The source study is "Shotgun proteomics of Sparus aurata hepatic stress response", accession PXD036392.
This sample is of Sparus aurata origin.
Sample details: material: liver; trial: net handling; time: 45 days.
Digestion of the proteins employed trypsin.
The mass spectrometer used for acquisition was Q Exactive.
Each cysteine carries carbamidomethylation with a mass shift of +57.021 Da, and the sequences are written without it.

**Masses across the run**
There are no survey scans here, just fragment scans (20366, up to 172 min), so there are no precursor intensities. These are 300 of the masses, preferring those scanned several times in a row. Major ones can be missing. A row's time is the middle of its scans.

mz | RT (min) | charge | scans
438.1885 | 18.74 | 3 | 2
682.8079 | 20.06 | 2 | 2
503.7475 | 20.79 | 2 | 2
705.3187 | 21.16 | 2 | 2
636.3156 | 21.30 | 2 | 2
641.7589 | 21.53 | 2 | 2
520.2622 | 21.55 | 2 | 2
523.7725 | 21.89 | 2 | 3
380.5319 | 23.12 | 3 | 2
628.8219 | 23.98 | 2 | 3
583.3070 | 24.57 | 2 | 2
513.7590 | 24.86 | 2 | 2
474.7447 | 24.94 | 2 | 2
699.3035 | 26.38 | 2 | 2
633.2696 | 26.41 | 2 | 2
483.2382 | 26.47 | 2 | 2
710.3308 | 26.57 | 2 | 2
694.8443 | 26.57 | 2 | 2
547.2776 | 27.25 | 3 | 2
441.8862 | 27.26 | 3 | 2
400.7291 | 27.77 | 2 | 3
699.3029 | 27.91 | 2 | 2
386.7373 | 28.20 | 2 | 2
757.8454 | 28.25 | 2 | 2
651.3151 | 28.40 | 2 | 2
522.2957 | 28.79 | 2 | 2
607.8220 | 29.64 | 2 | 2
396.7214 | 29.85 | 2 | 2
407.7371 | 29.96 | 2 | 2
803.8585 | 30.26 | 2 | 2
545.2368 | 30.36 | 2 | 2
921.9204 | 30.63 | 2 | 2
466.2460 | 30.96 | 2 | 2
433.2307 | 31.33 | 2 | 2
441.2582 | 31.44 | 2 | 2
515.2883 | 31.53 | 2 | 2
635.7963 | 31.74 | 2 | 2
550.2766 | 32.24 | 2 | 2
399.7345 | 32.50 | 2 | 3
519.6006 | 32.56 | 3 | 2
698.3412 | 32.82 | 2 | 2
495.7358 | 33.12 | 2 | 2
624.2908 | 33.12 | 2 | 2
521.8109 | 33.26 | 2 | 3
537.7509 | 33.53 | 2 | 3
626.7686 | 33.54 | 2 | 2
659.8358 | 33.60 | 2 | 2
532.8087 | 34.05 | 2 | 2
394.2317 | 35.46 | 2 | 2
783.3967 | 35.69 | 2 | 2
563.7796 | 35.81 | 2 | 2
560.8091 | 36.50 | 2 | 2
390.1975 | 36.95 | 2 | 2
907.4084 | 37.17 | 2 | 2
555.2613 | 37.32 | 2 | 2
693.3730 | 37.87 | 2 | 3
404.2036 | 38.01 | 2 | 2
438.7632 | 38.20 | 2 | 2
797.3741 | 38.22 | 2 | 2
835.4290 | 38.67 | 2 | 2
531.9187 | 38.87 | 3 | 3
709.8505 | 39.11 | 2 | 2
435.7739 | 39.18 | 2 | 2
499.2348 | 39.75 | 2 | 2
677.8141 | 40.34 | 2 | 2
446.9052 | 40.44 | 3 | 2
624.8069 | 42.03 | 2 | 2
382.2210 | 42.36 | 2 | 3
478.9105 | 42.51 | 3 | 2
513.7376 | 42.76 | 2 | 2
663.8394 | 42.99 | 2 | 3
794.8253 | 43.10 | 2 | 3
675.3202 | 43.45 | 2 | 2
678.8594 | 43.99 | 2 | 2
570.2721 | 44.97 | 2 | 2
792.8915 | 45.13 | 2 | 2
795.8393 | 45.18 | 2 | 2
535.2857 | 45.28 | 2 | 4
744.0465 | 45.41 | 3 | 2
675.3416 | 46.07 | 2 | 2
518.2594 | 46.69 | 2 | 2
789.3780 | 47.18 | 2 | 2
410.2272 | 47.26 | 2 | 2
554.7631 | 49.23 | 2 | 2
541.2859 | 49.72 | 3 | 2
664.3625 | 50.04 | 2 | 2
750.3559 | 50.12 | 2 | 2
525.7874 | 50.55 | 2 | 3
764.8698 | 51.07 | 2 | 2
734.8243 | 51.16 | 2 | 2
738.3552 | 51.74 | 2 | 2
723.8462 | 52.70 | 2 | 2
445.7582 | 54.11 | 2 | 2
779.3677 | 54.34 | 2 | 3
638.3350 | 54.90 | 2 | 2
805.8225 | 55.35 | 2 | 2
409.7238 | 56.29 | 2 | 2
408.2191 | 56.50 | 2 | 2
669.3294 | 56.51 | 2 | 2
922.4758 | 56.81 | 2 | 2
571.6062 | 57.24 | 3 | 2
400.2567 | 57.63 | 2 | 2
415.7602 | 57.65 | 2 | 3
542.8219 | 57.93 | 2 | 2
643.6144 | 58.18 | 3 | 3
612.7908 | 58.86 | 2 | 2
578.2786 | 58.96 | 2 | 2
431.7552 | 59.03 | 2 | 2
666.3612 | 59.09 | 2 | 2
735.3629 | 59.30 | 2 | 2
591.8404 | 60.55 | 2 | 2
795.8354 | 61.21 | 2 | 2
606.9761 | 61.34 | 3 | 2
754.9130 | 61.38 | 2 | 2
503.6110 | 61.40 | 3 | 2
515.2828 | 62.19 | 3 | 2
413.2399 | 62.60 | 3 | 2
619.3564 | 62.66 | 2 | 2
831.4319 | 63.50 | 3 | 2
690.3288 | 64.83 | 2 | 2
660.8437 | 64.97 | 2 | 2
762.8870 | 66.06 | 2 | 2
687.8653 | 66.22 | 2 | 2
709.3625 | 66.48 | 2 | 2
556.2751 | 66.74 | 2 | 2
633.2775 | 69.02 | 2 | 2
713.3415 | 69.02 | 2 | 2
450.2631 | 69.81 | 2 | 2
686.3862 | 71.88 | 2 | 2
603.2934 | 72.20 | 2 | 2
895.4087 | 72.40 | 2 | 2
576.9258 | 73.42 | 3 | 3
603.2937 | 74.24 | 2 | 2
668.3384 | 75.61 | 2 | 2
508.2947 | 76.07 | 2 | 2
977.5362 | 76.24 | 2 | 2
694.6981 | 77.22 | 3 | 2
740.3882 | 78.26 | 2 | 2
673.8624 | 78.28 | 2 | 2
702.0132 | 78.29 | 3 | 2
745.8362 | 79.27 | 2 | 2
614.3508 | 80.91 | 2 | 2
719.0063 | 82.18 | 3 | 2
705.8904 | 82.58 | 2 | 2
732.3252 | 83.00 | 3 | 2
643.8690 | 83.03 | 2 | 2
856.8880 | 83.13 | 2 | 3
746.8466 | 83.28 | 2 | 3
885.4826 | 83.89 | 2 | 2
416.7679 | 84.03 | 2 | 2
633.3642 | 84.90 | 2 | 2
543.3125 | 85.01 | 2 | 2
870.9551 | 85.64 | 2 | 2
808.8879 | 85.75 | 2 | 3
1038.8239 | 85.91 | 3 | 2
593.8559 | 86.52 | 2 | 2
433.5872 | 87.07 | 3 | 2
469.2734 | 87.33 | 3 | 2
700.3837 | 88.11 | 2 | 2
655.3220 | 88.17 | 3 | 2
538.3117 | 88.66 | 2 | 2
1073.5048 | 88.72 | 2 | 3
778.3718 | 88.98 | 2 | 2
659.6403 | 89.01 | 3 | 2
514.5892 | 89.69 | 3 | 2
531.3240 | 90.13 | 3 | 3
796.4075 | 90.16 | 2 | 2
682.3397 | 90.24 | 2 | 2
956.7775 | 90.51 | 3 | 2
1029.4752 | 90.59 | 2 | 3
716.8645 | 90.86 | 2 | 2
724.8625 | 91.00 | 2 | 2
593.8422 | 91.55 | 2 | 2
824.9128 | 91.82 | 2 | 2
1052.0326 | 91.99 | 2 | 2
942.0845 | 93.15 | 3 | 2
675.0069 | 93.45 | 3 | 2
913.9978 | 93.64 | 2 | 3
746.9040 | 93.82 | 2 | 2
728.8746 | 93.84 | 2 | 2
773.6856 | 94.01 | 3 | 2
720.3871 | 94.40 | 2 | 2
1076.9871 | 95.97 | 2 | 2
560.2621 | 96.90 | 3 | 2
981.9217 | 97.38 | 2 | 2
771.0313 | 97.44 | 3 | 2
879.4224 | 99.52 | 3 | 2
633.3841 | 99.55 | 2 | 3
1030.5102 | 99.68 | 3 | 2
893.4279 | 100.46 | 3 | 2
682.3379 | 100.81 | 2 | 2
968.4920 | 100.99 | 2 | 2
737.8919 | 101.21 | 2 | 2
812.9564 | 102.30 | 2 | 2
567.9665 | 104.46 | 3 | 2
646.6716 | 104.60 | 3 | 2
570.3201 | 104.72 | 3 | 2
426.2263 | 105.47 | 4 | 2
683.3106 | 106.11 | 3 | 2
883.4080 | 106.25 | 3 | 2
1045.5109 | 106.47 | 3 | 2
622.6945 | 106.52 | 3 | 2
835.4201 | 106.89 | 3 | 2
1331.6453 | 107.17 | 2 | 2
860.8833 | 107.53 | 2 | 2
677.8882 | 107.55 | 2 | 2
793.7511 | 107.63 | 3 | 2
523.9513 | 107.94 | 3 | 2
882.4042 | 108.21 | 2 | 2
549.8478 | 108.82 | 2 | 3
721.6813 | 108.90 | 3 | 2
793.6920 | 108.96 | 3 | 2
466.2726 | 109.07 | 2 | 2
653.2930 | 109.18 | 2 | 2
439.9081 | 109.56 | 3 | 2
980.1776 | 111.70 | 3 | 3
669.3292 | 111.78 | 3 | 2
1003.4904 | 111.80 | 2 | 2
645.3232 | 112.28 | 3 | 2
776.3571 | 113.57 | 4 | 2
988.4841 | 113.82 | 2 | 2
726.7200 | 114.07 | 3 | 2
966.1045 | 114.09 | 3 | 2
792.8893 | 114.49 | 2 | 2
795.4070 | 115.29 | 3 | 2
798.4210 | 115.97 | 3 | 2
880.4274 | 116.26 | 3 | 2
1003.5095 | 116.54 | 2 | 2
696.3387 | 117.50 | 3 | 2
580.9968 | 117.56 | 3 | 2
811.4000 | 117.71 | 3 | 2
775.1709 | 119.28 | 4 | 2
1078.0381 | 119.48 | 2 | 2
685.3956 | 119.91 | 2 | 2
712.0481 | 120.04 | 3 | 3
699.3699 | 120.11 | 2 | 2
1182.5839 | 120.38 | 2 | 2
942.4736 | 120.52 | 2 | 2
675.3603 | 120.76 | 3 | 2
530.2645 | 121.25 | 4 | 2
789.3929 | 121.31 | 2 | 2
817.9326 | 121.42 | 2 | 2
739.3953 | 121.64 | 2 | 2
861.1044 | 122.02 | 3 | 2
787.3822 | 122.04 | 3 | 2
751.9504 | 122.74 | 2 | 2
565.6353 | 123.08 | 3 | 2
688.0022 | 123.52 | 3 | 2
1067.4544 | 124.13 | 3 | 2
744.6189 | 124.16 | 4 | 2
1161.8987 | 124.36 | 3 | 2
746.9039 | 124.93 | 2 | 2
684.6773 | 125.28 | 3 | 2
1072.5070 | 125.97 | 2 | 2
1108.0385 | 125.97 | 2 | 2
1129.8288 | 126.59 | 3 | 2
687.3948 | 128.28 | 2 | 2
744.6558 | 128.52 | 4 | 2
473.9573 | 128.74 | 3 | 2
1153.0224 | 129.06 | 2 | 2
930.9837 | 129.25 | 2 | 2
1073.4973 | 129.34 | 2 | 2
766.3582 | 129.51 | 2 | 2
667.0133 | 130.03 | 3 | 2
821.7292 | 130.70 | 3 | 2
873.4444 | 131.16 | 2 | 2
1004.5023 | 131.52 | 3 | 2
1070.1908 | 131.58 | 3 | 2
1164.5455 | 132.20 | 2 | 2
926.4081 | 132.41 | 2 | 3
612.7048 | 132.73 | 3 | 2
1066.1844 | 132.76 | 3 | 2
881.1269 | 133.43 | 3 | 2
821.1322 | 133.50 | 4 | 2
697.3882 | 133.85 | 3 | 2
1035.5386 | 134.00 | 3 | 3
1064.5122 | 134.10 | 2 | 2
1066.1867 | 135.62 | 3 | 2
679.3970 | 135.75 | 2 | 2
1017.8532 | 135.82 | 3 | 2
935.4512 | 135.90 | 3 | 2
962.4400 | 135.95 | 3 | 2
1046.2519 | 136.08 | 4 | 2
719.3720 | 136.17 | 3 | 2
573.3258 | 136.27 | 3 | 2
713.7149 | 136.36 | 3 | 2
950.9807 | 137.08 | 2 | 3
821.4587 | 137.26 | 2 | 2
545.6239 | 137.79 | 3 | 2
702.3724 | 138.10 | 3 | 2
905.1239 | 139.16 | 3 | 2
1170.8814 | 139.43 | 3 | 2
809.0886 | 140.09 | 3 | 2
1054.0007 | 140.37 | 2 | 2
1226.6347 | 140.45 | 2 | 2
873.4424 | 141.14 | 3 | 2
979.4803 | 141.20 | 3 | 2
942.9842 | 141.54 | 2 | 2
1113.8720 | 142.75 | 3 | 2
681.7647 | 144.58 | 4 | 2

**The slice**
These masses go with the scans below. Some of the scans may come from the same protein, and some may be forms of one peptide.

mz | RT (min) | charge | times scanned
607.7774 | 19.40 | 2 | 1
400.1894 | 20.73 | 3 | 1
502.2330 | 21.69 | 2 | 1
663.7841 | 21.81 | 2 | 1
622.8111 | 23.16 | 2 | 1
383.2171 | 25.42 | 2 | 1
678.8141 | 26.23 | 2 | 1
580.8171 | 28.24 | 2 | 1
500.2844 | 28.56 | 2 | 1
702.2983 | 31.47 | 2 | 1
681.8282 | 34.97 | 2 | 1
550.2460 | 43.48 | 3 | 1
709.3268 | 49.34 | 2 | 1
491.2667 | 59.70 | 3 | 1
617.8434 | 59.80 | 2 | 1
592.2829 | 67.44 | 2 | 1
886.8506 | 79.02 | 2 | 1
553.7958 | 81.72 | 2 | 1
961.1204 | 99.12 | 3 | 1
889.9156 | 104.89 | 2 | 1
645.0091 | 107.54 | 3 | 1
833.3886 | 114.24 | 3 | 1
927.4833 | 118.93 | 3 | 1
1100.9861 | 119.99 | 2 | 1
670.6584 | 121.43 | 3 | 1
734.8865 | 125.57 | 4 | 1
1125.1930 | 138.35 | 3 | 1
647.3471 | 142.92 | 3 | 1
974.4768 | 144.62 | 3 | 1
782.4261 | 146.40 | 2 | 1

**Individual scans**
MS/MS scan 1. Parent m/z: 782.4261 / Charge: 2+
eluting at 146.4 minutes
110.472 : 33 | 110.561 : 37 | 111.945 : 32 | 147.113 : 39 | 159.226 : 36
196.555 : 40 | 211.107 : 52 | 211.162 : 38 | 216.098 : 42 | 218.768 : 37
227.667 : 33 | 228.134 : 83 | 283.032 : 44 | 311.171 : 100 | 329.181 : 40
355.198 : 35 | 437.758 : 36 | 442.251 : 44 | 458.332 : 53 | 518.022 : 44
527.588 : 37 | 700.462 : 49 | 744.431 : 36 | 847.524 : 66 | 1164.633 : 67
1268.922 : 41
Matches:
1. LNTAADMFLEVVLK 99%
Protein: malate synthase (ugl, A0A671VCU3)
Peaks accounted for: 147.113 (y1) | 211.107 (b2-NH3) | 216.098 (int. NT) | 228.134 (b2) | 311.171 (b3-H2O) | 329.181 (b3) | 458.332 (y4) | 700.462 (y6) | 847.524 (y7) | 1164.633 (y10)

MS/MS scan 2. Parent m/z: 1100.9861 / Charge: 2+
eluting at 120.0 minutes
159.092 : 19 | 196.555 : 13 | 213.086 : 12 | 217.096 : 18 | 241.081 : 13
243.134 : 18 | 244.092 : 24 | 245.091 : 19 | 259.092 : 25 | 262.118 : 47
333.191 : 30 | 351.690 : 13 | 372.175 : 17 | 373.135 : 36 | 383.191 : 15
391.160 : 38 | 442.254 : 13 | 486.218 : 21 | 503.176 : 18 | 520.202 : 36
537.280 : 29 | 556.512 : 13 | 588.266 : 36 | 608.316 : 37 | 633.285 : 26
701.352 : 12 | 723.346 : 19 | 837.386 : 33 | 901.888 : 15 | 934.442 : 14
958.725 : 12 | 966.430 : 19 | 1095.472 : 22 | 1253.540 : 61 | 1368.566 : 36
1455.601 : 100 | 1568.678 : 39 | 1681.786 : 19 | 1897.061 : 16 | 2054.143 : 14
Matches:
1. FNEELLSDGTEENDAGFWK 99%
Protein: UDP-glucose ceramide glucosyltransferase-like 1 (UGGT1, A0A671YMB6)
Peaks accounted for: 159.092 (imm. W) | 241.081 (int. EE-H2O) | 243.134 (int. EL) | 244.092 (int. NE) | 245.091 (b2-NH3) | 259.092 (int. EE) | 262.118 (b2) | 333.191 (y2) | 372.175 (int. EEL) | 373.135 (int. NEE) | 391.160 (b3) | 486.218 (int. NEEL) | 503.176 (b4-NH3) | 520.202 (b4) | 537.280 (y4) | 608.316 (y5) | 633.285 (b5) | 723.346 (y6) | 837.386 (y7) | 966.430 (y8) | 1095.472 (y9) | 1253.540 (y11) | 1368.566 (y12) | 1455.601 (y13) | 1568.678 (y14)

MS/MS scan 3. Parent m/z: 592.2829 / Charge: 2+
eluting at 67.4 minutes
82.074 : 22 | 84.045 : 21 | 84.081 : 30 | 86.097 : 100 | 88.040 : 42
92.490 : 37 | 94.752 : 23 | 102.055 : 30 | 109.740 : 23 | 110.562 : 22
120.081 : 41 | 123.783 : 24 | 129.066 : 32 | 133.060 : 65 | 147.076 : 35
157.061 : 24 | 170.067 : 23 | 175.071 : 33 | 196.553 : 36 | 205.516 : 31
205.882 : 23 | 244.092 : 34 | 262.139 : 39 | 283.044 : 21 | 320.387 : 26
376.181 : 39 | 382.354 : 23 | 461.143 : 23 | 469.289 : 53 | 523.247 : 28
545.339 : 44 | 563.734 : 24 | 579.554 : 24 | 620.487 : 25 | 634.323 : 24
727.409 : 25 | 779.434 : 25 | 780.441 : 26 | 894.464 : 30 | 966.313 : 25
Matches:
1. SSDDSFTGLVR 80%
Protein: LLGL scribble cell polarity complex component 2 (LLGL2, A0A671VEN7), if the peptide is right
Peaks accounted for: 86.097 (imm. L/I) | 88.040 (imm. D) | 120.081 (imm. F) | 147.076 (a2) | 157.061 (b2-H2O) | 175.071 (b2) | 545.339 (y5) | 779.434 (y7) | 894.464 (y8)

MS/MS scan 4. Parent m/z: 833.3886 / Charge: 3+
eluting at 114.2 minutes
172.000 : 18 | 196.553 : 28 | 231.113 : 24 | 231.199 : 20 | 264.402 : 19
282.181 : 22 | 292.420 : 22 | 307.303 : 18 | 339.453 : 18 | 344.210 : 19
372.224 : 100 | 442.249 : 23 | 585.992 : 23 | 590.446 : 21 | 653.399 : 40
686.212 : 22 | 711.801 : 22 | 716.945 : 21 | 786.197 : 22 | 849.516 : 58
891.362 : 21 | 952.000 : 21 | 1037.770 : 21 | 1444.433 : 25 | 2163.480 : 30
Matches:
1. QFFEENNMTYSEEPVPAIPGAK 60%
Protein: thiopurine S-methyltransferase (LOC115578729, A0A671VXK9), if the peptide is right
Peaks accounted for: 282.181 (int. PAI) | 372.224 (y4) | 653.399 (y7) | 849.516 (y9) | 891.362 (b7-H2O)

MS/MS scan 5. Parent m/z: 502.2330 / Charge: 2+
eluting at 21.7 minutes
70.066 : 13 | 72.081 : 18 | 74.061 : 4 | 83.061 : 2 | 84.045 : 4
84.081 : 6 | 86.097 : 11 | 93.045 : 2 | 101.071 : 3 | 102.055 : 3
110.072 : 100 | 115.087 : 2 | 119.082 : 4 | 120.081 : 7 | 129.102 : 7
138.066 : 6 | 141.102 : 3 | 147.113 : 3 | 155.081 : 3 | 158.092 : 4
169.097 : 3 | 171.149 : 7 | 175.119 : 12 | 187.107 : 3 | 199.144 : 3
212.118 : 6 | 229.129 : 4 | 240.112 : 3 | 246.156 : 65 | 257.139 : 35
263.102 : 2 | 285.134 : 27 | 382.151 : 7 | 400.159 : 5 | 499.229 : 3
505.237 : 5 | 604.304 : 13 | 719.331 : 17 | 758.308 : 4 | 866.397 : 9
Matches:
1. HFDVSGDAR 99%
Protein: Galectin (lgals2b, A0A671U9X9)
Peaks accounted for: 72.081 (imm. V) | 110.072 (imm. H) | 120.081 (imm. F) | 158.092 (y1-NH3) | 169.097 (int. VS-H2O) | 175.119 (y1) | 187.107 (int. VS) | 229.129 (y2-NH3) | 246.156 (y2) | 257.139 (a2) | 263.102 (int. FD) | 285.134 (b2) | 382.151 (b3-H2O) | 400.159 (b3) | 499.229 (b4) | 505.237 (y5) | 604.304 (y6) | 719.331 (y7) | 758.308 (b7) | 866.397 (y8)

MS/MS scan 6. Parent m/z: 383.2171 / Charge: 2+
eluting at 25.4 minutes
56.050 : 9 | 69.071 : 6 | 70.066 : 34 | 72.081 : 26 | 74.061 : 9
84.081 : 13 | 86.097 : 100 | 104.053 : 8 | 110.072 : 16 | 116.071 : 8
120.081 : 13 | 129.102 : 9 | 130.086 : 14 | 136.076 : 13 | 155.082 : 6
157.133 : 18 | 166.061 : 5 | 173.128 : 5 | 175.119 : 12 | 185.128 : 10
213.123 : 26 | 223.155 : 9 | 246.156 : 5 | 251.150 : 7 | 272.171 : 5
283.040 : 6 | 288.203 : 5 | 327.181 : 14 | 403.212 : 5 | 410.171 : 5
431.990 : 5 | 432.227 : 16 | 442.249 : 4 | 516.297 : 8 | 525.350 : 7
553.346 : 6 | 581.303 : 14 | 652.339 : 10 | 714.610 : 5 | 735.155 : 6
Matches: none found

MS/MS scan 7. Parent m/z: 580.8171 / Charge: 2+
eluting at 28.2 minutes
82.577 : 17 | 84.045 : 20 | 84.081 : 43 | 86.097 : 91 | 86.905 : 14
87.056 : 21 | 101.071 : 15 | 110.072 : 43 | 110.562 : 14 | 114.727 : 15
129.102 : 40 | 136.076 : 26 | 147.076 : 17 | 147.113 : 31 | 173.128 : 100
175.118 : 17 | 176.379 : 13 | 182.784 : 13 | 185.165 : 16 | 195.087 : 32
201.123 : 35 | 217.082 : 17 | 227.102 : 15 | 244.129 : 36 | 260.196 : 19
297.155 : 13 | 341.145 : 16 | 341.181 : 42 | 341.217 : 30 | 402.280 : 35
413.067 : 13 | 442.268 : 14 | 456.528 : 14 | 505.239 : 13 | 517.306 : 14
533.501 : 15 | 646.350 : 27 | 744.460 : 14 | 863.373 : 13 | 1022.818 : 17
Matches:
1. SLNSIEDVRK 98%
Protein: inorganic diphosphatase (PPA2, A0A671X0U5)
Peaks accounted for: 84.045 (imm. E-H2O) | 84.081 (imm. K-NH3) | 86.097 (imm. L/I) | 87.056 (imm. N) | 129.102 (y1-H2O) | 147.113 (y1) | 173.128 (a2) | 201.123 (b2) | 297.155 (b3-H2O) | 402.280 (y3) | 517.306 (y4) | 646.350 (y5)

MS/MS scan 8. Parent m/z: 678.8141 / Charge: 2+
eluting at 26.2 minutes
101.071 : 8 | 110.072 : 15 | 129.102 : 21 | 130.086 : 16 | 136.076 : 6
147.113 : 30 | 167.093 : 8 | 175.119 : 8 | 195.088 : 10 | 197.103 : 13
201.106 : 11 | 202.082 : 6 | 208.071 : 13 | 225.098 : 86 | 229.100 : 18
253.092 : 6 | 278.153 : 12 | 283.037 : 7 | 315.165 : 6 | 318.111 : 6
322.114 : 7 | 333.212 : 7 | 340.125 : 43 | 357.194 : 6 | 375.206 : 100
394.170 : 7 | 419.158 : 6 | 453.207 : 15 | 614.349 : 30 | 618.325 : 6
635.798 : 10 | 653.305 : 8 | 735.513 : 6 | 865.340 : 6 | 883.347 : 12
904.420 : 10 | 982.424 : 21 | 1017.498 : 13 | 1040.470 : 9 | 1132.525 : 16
Matches:
1. SHDLGDNSGVPMK 99%
Protein: Solute carrier family 38 member 3 (SLC38A3, A0A671XPA6)
Peaks accounted for: 110.072 (imm. H) | 129.102 (y1-H2O) | 130.086 (y1-NH3) | 147.113 (y1) | 197.103 (a2) | 201.106 (int. PM-CO) | 202.082 (int. NS) | 225.098 (b2) | 229.100 (int. PM) | 253.092 (int. HD) | 278.153 (y2) | 322.114 (b3-H2O) | 340.125 (b3) | 357.194 (y3-H2O) | 375.206 (y3) | 453.207 (b4) | 618.325 (y6) | 865.340 (b9-H2O) | 883.347 (b9) | 904.420 (y9) | 982.424 (b10) | 1017.498 (y10) | 1132.525 (y11)

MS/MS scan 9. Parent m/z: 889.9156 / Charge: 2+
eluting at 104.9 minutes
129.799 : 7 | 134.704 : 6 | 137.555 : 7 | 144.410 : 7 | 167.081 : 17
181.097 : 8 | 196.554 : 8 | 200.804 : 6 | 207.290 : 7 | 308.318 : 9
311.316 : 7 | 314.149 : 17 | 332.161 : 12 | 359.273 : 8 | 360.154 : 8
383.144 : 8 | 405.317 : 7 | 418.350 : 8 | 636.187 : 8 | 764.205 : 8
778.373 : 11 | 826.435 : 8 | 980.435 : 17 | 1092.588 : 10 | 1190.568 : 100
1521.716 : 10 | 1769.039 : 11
Matches:
1. AGEPSFPLSDEEMTIR 90%
Protein: Zinc transporter ZIP11 (SLC39A11, A0A671Y8N0)
Peaks accounted for: 314.149 (int. PSF-H2O) | 332.161 (int. PSF) | 778.373 (y6) | 980.435 (y8) | 1190.568 (y10) | 1521.716 (y13)

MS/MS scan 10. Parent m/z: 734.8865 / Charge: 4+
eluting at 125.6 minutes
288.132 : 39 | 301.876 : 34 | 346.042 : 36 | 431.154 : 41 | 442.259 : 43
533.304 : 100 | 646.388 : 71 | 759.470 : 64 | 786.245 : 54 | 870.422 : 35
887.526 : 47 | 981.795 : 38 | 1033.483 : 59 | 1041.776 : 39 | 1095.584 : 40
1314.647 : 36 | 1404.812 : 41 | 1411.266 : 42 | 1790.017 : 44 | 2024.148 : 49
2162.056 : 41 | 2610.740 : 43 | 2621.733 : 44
Matches:
1. TVEHGFPHQPSALSYSPTLQLLSIGTR 60%
Protein: LLGL scribble cell polarity complex component 2 (LLGL2, A0A671VEN7), if the peptide is right
Peaks accounted for: 533.304 (y5) | 646.388 (y6) | 759.470 (y7) | 887.526 (y8) | 1033.483 (b9)

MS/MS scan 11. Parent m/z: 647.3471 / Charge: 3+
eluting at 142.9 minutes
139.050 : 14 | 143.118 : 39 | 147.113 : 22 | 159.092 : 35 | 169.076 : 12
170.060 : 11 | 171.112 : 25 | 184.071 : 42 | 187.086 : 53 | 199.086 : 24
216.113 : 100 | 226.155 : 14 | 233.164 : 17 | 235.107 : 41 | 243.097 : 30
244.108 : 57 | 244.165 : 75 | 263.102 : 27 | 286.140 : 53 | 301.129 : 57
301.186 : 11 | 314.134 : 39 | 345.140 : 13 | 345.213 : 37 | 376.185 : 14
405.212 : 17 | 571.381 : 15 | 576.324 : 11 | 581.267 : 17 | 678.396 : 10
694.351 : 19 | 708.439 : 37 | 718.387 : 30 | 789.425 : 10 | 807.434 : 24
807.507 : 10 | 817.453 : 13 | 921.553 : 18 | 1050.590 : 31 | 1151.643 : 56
Matches:
1. GWGLDFLTENVHLITPK 99%
Protein: thiopurine S-methyltransferase (LOC115578729, A0A671VXK9)
Peaks accounted for: 143.118 (int. GL-CO) | 147.113 (y1) | 159.092 (imm. W) | 171.112 (int. GL) | 216.113 (a2) | 226.155 (y2-H2O) | 235.107 (int. DF-CO) | 244.108 (b2) | 244.165 (y2) | 263.102 (int. DF) | 286.140 (int. GLD) | 301.129 (b3) | 345.140 (int. TEN) | 345.213 (y3) | 376.185 (int. LDF) | 571.381 (y5) | 576.324 (y10++) | 708.439 (y6) | 807.507 (y7) | 921.553 (y8) | 1050.590 (y9) | 1151.643 (y10)

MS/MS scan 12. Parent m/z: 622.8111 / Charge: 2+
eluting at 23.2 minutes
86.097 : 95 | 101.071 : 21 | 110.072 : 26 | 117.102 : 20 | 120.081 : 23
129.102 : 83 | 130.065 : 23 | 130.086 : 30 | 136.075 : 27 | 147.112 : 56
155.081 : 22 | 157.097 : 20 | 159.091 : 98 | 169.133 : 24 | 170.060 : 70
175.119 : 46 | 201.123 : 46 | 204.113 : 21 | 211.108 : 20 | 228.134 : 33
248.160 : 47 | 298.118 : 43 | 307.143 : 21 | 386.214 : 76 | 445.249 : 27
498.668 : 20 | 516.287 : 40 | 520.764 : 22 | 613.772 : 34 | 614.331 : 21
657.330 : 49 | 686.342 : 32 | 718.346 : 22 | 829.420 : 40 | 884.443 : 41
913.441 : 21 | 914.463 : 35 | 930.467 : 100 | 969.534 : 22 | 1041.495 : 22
Matches:
1. WQTANQAAAQR 99%
Protein: Microtubule actin crosslinking factor 1 (MACF1, A0A671XC21)
Peaks accounted for: 101.071 (imm. Q) | 159.091 (imm. W) | 175.119 (y1) | 298.118 (b2-NH3) | 445.249 (y4) | 516.287 (y5) | 520.764 (y10-H2O++) | 829.420 (y8) | 913.441 (y9-NH3) | 930.467 (y9) | 1041.495 (y10-NH3)

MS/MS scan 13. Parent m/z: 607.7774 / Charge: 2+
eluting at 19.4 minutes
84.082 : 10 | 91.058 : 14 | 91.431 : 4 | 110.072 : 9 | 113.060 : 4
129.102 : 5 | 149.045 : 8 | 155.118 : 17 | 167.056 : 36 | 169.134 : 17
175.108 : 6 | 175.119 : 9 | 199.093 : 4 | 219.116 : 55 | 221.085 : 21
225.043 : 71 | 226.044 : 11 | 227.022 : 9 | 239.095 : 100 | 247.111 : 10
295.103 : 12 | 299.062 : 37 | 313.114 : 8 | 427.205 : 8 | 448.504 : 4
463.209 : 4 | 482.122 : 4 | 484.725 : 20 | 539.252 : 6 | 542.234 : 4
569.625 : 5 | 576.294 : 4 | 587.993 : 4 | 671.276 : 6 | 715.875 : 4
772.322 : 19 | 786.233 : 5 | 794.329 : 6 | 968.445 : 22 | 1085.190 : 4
Matches:
1. M(ox)VPVTEDHDR 99%
Protein: Biliverdin reductase B (BLVRB, A0A671VDX8)
Peaks accounted for: 110.072 (imm. H) | 175.119 (y1) | 219.116 (a2) | 247.111 (b2) | 427.205 (y3) | 463.209 (b8++) | 484.725 (y8++) | 542.234 (y4) | 671.276 (y5) | 772.322 (y6) | 968.445 (y8)

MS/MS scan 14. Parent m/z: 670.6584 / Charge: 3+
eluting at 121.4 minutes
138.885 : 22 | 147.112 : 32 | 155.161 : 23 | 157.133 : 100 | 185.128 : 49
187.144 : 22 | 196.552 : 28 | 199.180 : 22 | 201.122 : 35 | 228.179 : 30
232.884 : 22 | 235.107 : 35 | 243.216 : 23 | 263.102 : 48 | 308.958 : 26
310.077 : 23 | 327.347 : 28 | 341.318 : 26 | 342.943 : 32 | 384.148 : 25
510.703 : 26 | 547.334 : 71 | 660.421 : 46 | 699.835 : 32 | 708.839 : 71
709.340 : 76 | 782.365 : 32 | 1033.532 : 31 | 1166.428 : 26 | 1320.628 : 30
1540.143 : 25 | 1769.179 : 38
Matches:
1. ALFDFPGNDEEDLPFRK 90%
Protein: Adapter molecule crk (CRK, A0A671VWD4)
Peaks accounted for: 147.112 (y1) | 157.133 (a2) | 185.128 (b2) | 235.107 (int. FD-CO) | 263.102 (int. FD) | 384.148 (int. PGND) | 547.334 (y4) | 660.421 (y5) | 699.835 (y12-H2O++) | 708.839 (y12++) | 709.340 (y12++ M+1) | 1033.532 (y8)

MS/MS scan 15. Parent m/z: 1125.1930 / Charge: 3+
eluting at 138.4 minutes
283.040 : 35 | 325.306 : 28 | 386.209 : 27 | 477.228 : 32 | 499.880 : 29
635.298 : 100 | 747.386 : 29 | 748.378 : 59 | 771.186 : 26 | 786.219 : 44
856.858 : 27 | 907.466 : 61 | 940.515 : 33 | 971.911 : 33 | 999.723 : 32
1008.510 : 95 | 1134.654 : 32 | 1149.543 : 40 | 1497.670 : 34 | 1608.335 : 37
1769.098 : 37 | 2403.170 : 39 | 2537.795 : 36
Matches:
1. TILTVNDLSIENDIGDYTCSGTNELGTNTDK 60%
Protein: Basigin (BSG, A0A671UCS6), if the peptide is right
Peaks accounted for: 477.228 (y4) | 635.298 (y6) | 748.378 (y7) | 940.515 (b9-NH3) | 1149.543 (y11) | 1497.670 (y14)

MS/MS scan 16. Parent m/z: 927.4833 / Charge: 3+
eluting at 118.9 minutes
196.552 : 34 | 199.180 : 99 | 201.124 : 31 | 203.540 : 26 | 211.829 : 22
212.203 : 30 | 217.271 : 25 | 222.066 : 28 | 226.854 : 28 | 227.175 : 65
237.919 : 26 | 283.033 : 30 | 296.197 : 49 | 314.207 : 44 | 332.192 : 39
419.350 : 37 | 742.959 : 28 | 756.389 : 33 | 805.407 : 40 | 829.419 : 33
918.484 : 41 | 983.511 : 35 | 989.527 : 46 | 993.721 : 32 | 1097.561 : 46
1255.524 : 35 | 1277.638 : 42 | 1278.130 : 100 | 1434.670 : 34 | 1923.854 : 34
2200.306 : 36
Matches:
1. ILSLCEVEVYGYRAPTGENLALQGK 60%
Protein: F-lectin (A0A190KRF1), if the peptide is right
Peaks accounted for: 199.180 (a2) | 227.175 (b2) | 296.197 (b3-H2O) | 314.207 (b3) | 332.192 (y3) | 983.511 (y18++) | 1097.561 (y20++) | 1277.638 (y23++) | 1278.130 (y23++ M+1)

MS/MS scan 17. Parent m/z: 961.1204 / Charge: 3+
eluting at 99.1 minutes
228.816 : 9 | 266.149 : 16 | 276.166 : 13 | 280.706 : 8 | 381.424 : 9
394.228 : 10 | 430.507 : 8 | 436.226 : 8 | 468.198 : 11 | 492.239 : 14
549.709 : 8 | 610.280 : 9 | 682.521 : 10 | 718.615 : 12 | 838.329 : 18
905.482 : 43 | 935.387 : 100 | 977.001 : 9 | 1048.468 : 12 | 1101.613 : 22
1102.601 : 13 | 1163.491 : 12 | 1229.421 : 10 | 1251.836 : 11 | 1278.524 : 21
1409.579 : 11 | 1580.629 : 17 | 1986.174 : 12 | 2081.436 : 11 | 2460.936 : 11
Matches:
1. LGQHIVGEAPVSLGNMDDLPCGESETR 90%
Protein: Elongation factor Ts, mitochondrial (TSFM, A0A671TIF7)
Peaks accounted for: 276.166 (y2) | 436.226 (b4) | 468.198 (y8++) | 492.239 (y4) | 838.329 (y7) | 905.482 (b9) | 935.387 (y8) | 1048.468 (y9) | 1101.613 (b11) | 1163.491 (y10) | 1278.524 (y11) | 1409.579 (y12) | 1580.629 (y14)

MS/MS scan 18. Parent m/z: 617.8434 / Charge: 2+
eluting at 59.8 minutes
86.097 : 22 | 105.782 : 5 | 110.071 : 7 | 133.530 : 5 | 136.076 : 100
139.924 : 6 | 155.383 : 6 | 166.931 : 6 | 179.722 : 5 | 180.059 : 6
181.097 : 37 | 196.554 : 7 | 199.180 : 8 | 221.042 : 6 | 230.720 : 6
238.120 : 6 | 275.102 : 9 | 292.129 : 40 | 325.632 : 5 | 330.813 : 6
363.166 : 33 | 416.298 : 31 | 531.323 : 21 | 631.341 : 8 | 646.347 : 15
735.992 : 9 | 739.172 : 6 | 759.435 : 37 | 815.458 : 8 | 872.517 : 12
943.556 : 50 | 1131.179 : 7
Matches:
1. YQAILDDLRK 99%
Protein: Keratin 18a, tandem duplicate 1 (LOC115585319, A0A671U6B7) (or a close relative)
Peaks accounted for: 86.097 (imm. L/I) | 136.076 (imm. Y) | 275.102 (b2-NH3) | 292.129 (b2) | 363.166 (b3) | 416.298 (y3) | 531.323 (y4) | 646.347 (y5) | 759.435 (y6) | 872.517 (y7) | 943.556 (y8)

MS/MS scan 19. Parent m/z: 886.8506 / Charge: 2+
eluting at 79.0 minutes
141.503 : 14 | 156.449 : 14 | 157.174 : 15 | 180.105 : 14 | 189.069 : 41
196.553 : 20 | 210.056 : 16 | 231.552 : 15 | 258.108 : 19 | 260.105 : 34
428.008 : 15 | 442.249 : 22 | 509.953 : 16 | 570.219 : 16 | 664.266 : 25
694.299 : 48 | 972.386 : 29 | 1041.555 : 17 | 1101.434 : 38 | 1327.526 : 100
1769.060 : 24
Matches:
1. GMAADPEEYDMGEMAR 90%
Protein: NADPH--cytochrome P450 reductase (POR, A0A671WZZ0)
Peaks accounted for: 189.069 (b2) | 258.108 (int. AAD) | 260.105 (b3) | 664.266 (y11++) | 694.299 (y6) | 972.386 (y8) | 1101.434 (y9) | 1327.526 (y11)

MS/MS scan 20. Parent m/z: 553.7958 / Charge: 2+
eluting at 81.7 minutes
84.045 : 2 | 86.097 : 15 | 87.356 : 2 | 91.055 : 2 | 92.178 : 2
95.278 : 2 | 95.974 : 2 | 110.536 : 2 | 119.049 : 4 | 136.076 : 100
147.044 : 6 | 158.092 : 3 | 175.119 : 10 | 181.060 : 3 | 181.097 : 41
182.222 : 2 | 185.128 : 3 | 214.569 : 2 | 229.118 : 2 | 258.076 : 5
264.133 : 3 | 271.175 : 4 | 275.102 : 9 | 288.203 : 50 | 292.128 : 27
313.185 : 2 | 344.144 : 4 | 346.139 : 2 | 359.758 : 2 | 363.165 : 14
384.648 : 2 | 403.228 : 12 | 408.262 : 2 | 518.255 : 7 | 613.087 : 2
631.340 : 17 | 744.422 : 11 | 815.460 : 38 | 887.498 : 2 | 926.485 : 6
Relative to scan 18, the neutral mass is about 128.10 Da lighter. The peaks in common include scan 18's b2 and b3. Shifted by that mass: scan 18's y3 to 288.203 (y2 here), y4 to 403.228 (y3 here), y5 to 518.255 (y4 here), y6 to 631.340 (y5 here), y7 to 744.422 (y6 here).
Matches:
1. YQAILDDLR 99%
Protein: Keratin 18a, tandem duplicate 1 (LOC115585319, A0A671U6B7) (or a close relative)
Peaks accounted for: 84.045 (imm. Q-NH3) | 86.097 (imm. L/I) | 136.076 (imm. Y) | 158.092 (y1-NH3) | 175.119 (y1) | 185.128 (int. AI) | 229.118 (int. LD) | 264.133 (a2) | 271.175 (y2-NH3) | 275.102 (b2-NH3) | 288.203 (y2) | 292.128 (b2) | 313.185 (int. QAI) | 344.144 (int. LDD) | 346.139 (b3-NH3) | 363.165 (b3) | 403.228 (y3) | 518.255 (y4) | 631.340 (y5) | 744.422 (y6) | 815.460 (y7) | 926.485 (y8-NH3)

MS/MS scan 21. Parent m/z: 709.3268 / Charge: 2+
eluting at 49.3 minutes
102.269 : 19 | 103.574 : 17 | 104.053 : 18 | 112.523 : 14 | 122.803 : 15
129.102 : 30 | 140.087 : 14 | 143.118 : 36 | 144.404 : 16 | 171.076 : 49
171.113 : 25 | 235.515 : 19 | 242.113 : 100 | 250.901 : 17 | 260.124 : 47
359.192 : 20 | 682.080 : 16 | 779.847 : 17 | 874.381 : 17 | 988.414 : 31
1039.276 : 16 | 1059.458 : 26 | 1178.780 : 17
Matches:
1. STAVANSMNYMTK 90%
Protein: UDP-glucose ceramide glucosyltransferase-like 1 (UGGT1, A0A671YMB6)
Peaks accounted for: 104.053 (imm. M) | 129.102 (y1-H2O) | 143.118 (int. AV-CO) | 171.076 (b2-H2O) | 171.113 (int. AV) | 242.113 (b3-H2O) | 260.124 (b3) | 359.192 (b4) | 874.381 (y7) | 988.414 (y8) | 1059.458 (y9)

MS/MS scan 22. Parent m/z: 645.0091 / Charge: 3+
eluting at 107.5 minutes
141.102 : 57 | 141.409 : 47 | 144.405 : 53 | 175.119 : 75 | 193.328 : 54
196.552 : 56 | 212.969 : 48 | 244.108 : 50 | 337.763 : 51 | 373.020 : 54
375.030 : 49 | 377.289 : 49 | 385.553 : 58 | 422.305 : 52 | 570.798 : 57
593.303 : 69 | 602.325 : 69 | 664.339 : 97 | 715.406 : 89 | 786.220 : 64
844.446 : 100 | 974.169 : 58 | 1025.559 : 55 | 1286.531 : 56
Matches:
1. GHVDALAPTVQELANLER 90%
Protein: ATP-dependent RNA helicase (DDX1, A0A671WIC3)
Peaks accounted for: 175.119 (y1) | 593.303 (b6) | 602.325 (y5) | 664.339 (b7) | 715.406 (y6) | 844.446 (y7)

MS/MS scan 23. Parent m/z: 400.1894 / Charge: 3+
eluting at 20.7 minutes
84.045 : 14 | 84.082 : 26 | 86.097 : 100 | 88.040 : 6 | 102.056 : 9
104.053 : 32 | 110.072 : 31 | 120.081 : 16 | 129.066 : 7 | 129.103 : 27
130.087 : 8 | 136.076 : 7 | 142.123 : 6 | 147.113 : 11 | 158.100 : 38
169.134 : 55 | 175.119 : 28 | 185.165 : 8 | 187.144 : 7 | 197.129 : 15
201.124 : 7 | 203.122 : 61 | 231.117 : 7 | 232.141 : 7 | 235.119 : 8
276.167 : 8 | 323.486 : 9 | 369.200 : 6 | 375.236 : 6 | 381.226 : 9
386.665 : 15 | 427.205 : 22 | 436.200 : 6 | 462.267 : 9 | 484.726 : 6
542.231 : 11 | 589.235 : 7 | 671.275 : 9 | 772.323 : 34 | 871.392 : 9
Against scan 13, this peptide measures about 15.99 Da lighter. The peaks in common include scan 13's y1, y3, y4, y5, y6 and y8++. Moved by the same mass: that scan's b2 to 231.117.
Matches:
1. MVPVTEDHDR 99%
Protein: Biliverdin reductase B (BLVRB, A0A671VDX8)
Peaks accounted for: 84.045 (imm. E-H2O) | 88.040 (imm. D) | 102.056 (imm. E) | 104.053 (imm. M) | 110.072 (imm. H) | 175.119 (y1) | 203.122 (a2) | 231.117 (b2) | 323.486 (y8+++) | 386.665 (y6++) | 427.205 (y3) | 436.200 (y7++) | 484.726 (y8++) | 542.231 (y4) | 671.275 (y5) | 772.323 (y6) | 871.392 (y7)

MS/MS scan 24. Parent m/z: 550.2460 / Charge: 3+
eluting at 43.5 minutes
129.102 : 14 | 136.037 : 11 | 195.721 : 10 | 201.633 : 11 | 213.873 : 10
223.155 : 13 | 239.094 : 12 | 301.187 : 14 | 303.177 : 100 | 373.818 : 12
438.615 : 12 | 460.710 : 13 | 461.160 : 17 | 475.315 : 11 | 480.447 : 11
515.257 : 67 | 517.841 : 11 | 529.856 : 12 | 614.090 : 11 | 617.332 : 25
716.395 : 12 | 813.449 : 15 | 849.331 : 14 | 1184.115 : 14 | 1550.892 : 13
Matches:
1. ICYHMGSVADPDQR 60%
Protein: Peroxisomal sarcosine oxidase (PIPOX, A0A671X410), if the peptide is right
Peaks accounted for: 303.177 (y2) | 461.160 (int. CYH) | 515.257 (y4) | 849.331 (b7)

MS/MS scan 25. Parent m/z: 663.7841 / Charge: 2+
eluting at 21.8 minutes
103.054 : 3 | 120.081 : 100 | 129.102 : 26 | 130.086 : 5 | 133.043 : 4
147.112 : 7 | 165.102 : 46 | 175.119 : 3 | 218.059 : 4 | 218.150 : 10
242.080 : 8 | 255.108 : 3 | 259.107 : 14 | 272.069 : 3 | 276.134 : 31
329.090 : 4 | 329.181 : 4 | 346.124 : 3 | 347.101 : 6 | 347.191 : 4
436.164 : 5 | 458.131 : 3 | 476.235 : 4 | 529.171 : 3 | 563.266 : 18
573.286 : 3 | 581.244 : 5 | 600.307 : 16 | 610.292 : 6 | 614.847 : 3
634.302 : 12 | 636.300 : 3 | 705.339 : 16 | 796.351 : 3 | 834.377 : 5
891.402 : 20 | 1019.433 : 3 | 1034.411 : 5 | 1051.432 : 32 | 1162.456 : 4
Matches:
1. FQCGEAASEEAK 99%
Protein: Elongation factor Ts, mitochondrial (TSFM, A0A671TIF7)
Peaks accounted for: 120.081 (imm. F) | 129.102 (y1-H2O) | 130.086 (y1-NH3) | 133.043 (imm. C(cam)) | 147.112 (y1) | 218.059 (int. CG) | 218.150 (y2) | 259.107 (b2-NH3) | 276.134 (b2) | 329.090 (int. CGE-H2O) | 329.181 (y3-H2O) | 346.124 (int. SEE) | 347.101 (int. CGE) | 347.191 (y3) | 436.164 (b3) | 476.235 (y4) | 563.266 (y5) | 581.244 (y11-H2O++) | 634.302 (y6) | 705.339 (y7) | 834.377 (y8) | 891.402 (y9) | 1034.411 (y10-NH3) | 1051.432 (y10)

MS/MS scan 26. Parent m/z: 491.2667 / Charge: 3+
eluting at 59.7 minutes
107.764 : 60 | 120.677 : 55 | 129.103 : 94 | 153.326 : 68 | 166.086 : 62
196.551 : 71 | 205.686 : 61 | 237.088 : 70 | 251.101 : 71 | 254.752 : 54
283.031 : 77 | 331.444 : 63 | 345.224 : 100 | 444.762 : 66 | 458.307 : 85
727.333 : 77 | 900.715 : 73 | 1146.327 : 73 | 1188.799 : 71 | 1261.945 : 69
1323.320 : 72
Matches:
1. RPGEEGTVTSLLGR 60%
Protein: Translocase of outer mitochondrial membrane 40 homolog (yeast) (TOMM40, A0A671WJY2), if the peptide is right
Peaks accounted for: 345.224 (y3) | 458.307 (y4) | 727.333 (b7)

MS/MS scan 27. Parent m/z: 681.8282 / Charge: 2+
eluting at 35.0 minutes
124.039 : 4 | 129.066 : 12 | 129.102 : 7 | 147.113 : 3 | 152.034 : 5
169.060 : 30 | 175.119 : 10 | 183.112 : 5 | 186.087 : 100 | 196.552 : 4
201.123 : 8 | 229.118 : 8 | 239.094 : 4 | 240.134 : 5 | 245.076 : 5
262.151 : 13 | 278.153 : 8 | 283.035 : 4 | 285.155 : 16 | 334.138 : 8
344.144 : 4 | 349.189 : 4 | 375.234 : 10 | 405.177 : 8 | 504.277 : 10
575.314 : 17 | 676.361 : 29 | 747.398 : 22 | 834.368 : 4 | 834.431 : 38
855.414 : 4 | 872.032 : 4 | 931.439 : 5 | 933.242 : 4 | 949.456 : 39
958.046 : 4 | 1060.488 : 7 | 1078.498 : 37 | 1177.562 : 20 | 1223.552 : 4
Matches:
1. GQVEDSATAEISR 99%
Protein: malate synthase (ugl, A0A671VCU3)
Peaks accounted for: 169.060 (b2-NH3) | 175.119 (y1) | 183.112 (int. IS-H2O) | 186.087 (b2) | 201.123 (int. IS) | 229.118 (int. VE) | 245.076 (int. ED) | 262.151 (y2) | 285.155 (b3) | 344.144 (int. VED) | 375.234 (y3) | 504.277 (y4) | 575.314 (y5) | 676.361 (y6) | 747.398 (y7) | 834.431 (y8) | 931.439 (y9-H2O) | 949.456 (y9) | 1060.488 (y10-H2O) | 1078.498 (y10) | 1177.562 (y11)

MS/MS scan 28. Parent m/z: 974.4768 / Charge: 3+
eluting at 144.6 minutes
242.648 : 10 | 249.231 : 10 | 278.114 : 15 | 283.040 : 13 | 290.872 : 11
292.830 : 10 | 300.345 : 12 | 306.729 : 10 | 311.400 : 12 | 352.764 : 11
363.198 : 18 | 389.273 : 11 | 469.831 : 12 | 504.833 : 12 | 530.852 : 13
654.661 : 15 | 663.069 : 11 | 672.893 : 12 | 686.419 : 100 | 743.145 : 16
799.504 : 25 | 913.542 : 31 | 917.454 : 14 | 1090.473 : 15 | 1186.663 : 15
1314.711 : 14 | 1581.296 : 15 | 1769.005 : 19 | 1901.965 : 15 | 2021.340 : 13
Matches: no peptide assigned

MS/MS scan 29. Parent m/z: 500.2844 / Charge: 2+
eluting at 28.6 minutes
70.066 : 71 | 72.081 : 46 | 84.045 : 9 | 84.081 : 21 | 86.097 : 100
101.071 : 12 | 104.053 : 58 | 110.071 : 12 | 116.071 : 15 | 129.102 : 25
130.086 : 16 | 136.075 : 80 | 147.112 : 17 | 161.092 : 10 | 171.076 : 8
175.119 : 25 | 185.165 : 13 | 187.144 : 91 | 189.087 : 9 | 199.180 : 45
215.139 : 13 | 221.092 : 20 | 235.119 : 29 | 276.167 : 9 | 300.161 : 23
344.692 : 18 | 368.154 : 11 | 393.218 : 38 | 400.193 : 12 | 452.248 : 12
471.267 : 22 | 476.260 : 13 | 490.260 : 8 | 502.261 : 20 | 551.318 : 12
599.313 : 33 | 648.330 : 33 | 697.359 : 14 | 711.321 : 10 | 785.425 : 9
Matches:
1. TLPHVAAYK 99%
Protein: Basigin (BSG, A0A671UCS6)
Peaks accounted for: 70.066 (imm. P) | 72.081 (imm. V) | 84.081 (imm. K-NH3) | 86.097 (imm. L/I) | 110.071 (imm. H) | 129.102 (y1-H2O) | 130.086 (y1-NH3) | 136.075 (imm. Y) | 147.112 (y1) | 187.144 (a2) | 215.139 (b2) | 235.119 (int. PH) | 344.692 (y6++) | 393.218 (y7++) | 452.248 (y4) | 476.260 (int. PHVAA) | 551.318 (y5) | 785.425 (y7)

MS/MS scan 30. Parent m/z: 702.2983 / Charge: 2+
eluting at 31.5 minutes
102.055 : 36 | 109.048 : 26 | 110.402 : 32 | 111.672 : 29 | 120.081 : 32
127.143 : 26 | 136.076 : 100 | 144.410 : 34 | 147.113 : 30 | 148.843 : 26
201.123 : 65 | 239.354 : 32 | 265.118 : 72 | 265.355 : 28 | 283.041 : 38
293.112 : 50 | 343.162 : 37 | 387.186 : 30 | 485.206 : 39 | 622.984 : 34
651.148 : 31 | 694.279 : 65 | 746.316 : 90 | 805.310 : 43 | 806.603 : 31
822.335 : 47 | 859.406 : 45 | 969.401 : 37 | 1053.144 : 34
Matches:
1. YEAAFQGSCEGGK 90%
Protein: Nuclear pore complex protein Nup98-Nup96 (NUP98, A0A671V005)
Peaks accounted for: 102.055 (imm. E) | 120.081 (imm. F) | 136.076 (imm. Y) | 147.113 (y1) | 265.118 (a2) | 293.112 (b2) | 485.206 (y9++) | 694.279 (y7) | 805.310 (y8-NH3) | 822.335 (y8) | 969.401 (y9)

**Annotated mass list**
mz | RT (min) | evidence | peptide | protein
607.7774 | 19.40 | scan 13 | M(ox)VPVTEDHDR | BLVRB
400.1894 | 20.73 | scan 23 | MVPVTEDHDR | BLVRB
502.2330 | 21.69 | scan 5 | HFDVSGDAR | lgals2b
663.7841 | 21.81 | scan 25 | FQCGEAASEEAK | TSFM
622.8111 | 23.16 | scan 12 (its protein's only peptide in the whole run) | WQTANQAAAQR | MACF1 (rests on one peptide)
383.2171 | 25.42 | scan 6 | not assigned | -
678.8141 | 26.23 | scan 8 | SHDLGDNSGVPMK | SLC38A3
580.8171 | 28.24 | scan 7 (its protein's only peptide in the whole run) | SLNSIEDVRK | PPA2 (rests on one peptide)
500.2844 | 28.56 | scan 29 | TLPHVAAYK | BSG
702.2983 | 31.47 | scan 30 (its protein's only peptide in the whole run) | YEAAFQGSCEGGK | NUP98 (rests on one peptide)
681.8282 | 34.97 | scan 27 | GQVEDSATAEISR | ugl
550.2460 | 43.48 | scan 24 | ICYHMGSVADPDQR (uncertain) | PIPOX, if the peptide is right
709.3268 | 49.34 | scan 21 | STAVANSMNYMTK | UGGT1
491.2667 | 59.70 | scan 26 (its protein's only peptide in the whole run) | RPGEEGTVTSLLGR (uncertain) | TOMM40, if the peptide is right (rests on one peptide)
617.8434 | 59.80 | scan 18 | YQAILDDLRK | Keratin 18a, tandem duplicate 1 (A0A671U6B7) (or a close relative)
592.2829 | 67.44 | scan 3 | SSDDSFTGLVR (uncertain) | LLGL2, if the peptide is right
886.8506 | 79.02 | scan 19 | GMAADPEEYDMGEMAR | POR
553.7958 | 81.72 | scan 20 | YQAILDDLR | Keratin 18a, tandem duplicate 1 (A0A671U6B7) (or a close relative)
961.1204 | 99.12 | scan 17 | LGQHIVGEAPVSLGNMDDLPCGESETR | TSFM
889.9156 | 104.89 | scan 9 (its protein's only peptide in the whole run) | AGEPSFPLSDEEMTIR | SLC39A11 (rests on one peptide)
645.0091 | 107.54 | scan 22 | GHVDALAPTVQELANLER | DDX1
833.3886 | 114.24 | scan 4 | QFFEENNMTYSEEPVPAIPGAK (uncertain) | thiopurine S-methyltransferase (A0A671VXK9), if the peptide is right
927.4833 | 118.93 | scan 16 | ILSLCEVEVYGYRAPTGENLALQGK (uncertain) | F-lectin (A0A190KRF1), if the peptide is right
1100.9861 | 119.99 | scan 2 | FNEELLSDGTEENDAGFWK | UGGT1
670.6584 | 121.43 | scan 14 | ALFDFPGNDEEDLPFRK | CRK
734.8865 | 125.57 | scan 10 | TVEHGFPHQPSALSYSPTLQLLSIGTR (uncertain) | LLGL2, if the peptide is right
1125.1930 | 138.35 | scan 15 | TILTVNDLSIENDIGDYTCSGTNELGTNTDK (uncertain) | BSG, if the peptide is right
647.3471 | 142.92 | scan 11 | GWGLDFLTENVHLITPK | thiopurine S-methyltransferase (A0A671VXK9)
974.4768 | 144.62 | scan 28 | not assigned | -
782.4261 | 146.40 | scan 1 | LNTAADMFLEVVLK | ugl

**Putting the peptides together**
- Scans 1 and 27: 2 peptides of malate synthase (ugl, A0A671VCU3). These scans cover residues 475-487 and 536-549 of its 587 residues.
- Scans 2 and 21: 2 peptides of UDP-glucose ceramide glucosyltransferase-like 1 (UGGT1, A0A671YMB6). These scans cover residues 723-735 and 1207-1225 of its 1539 residues.
- Scans 17 and 25: 2 peptides of Elongation factor Ts, mitochondrial (TSFM, A0A671TIF7). These scans cover residues 241-267 and 298-309 of its 309 residues.
- Scans 18 and 20: 2 peptides of Keratin 18a, tandem duplicate 1 (LOC115585319, A0A671U6B7). These scans cover residues 130-139 of its 427 residues.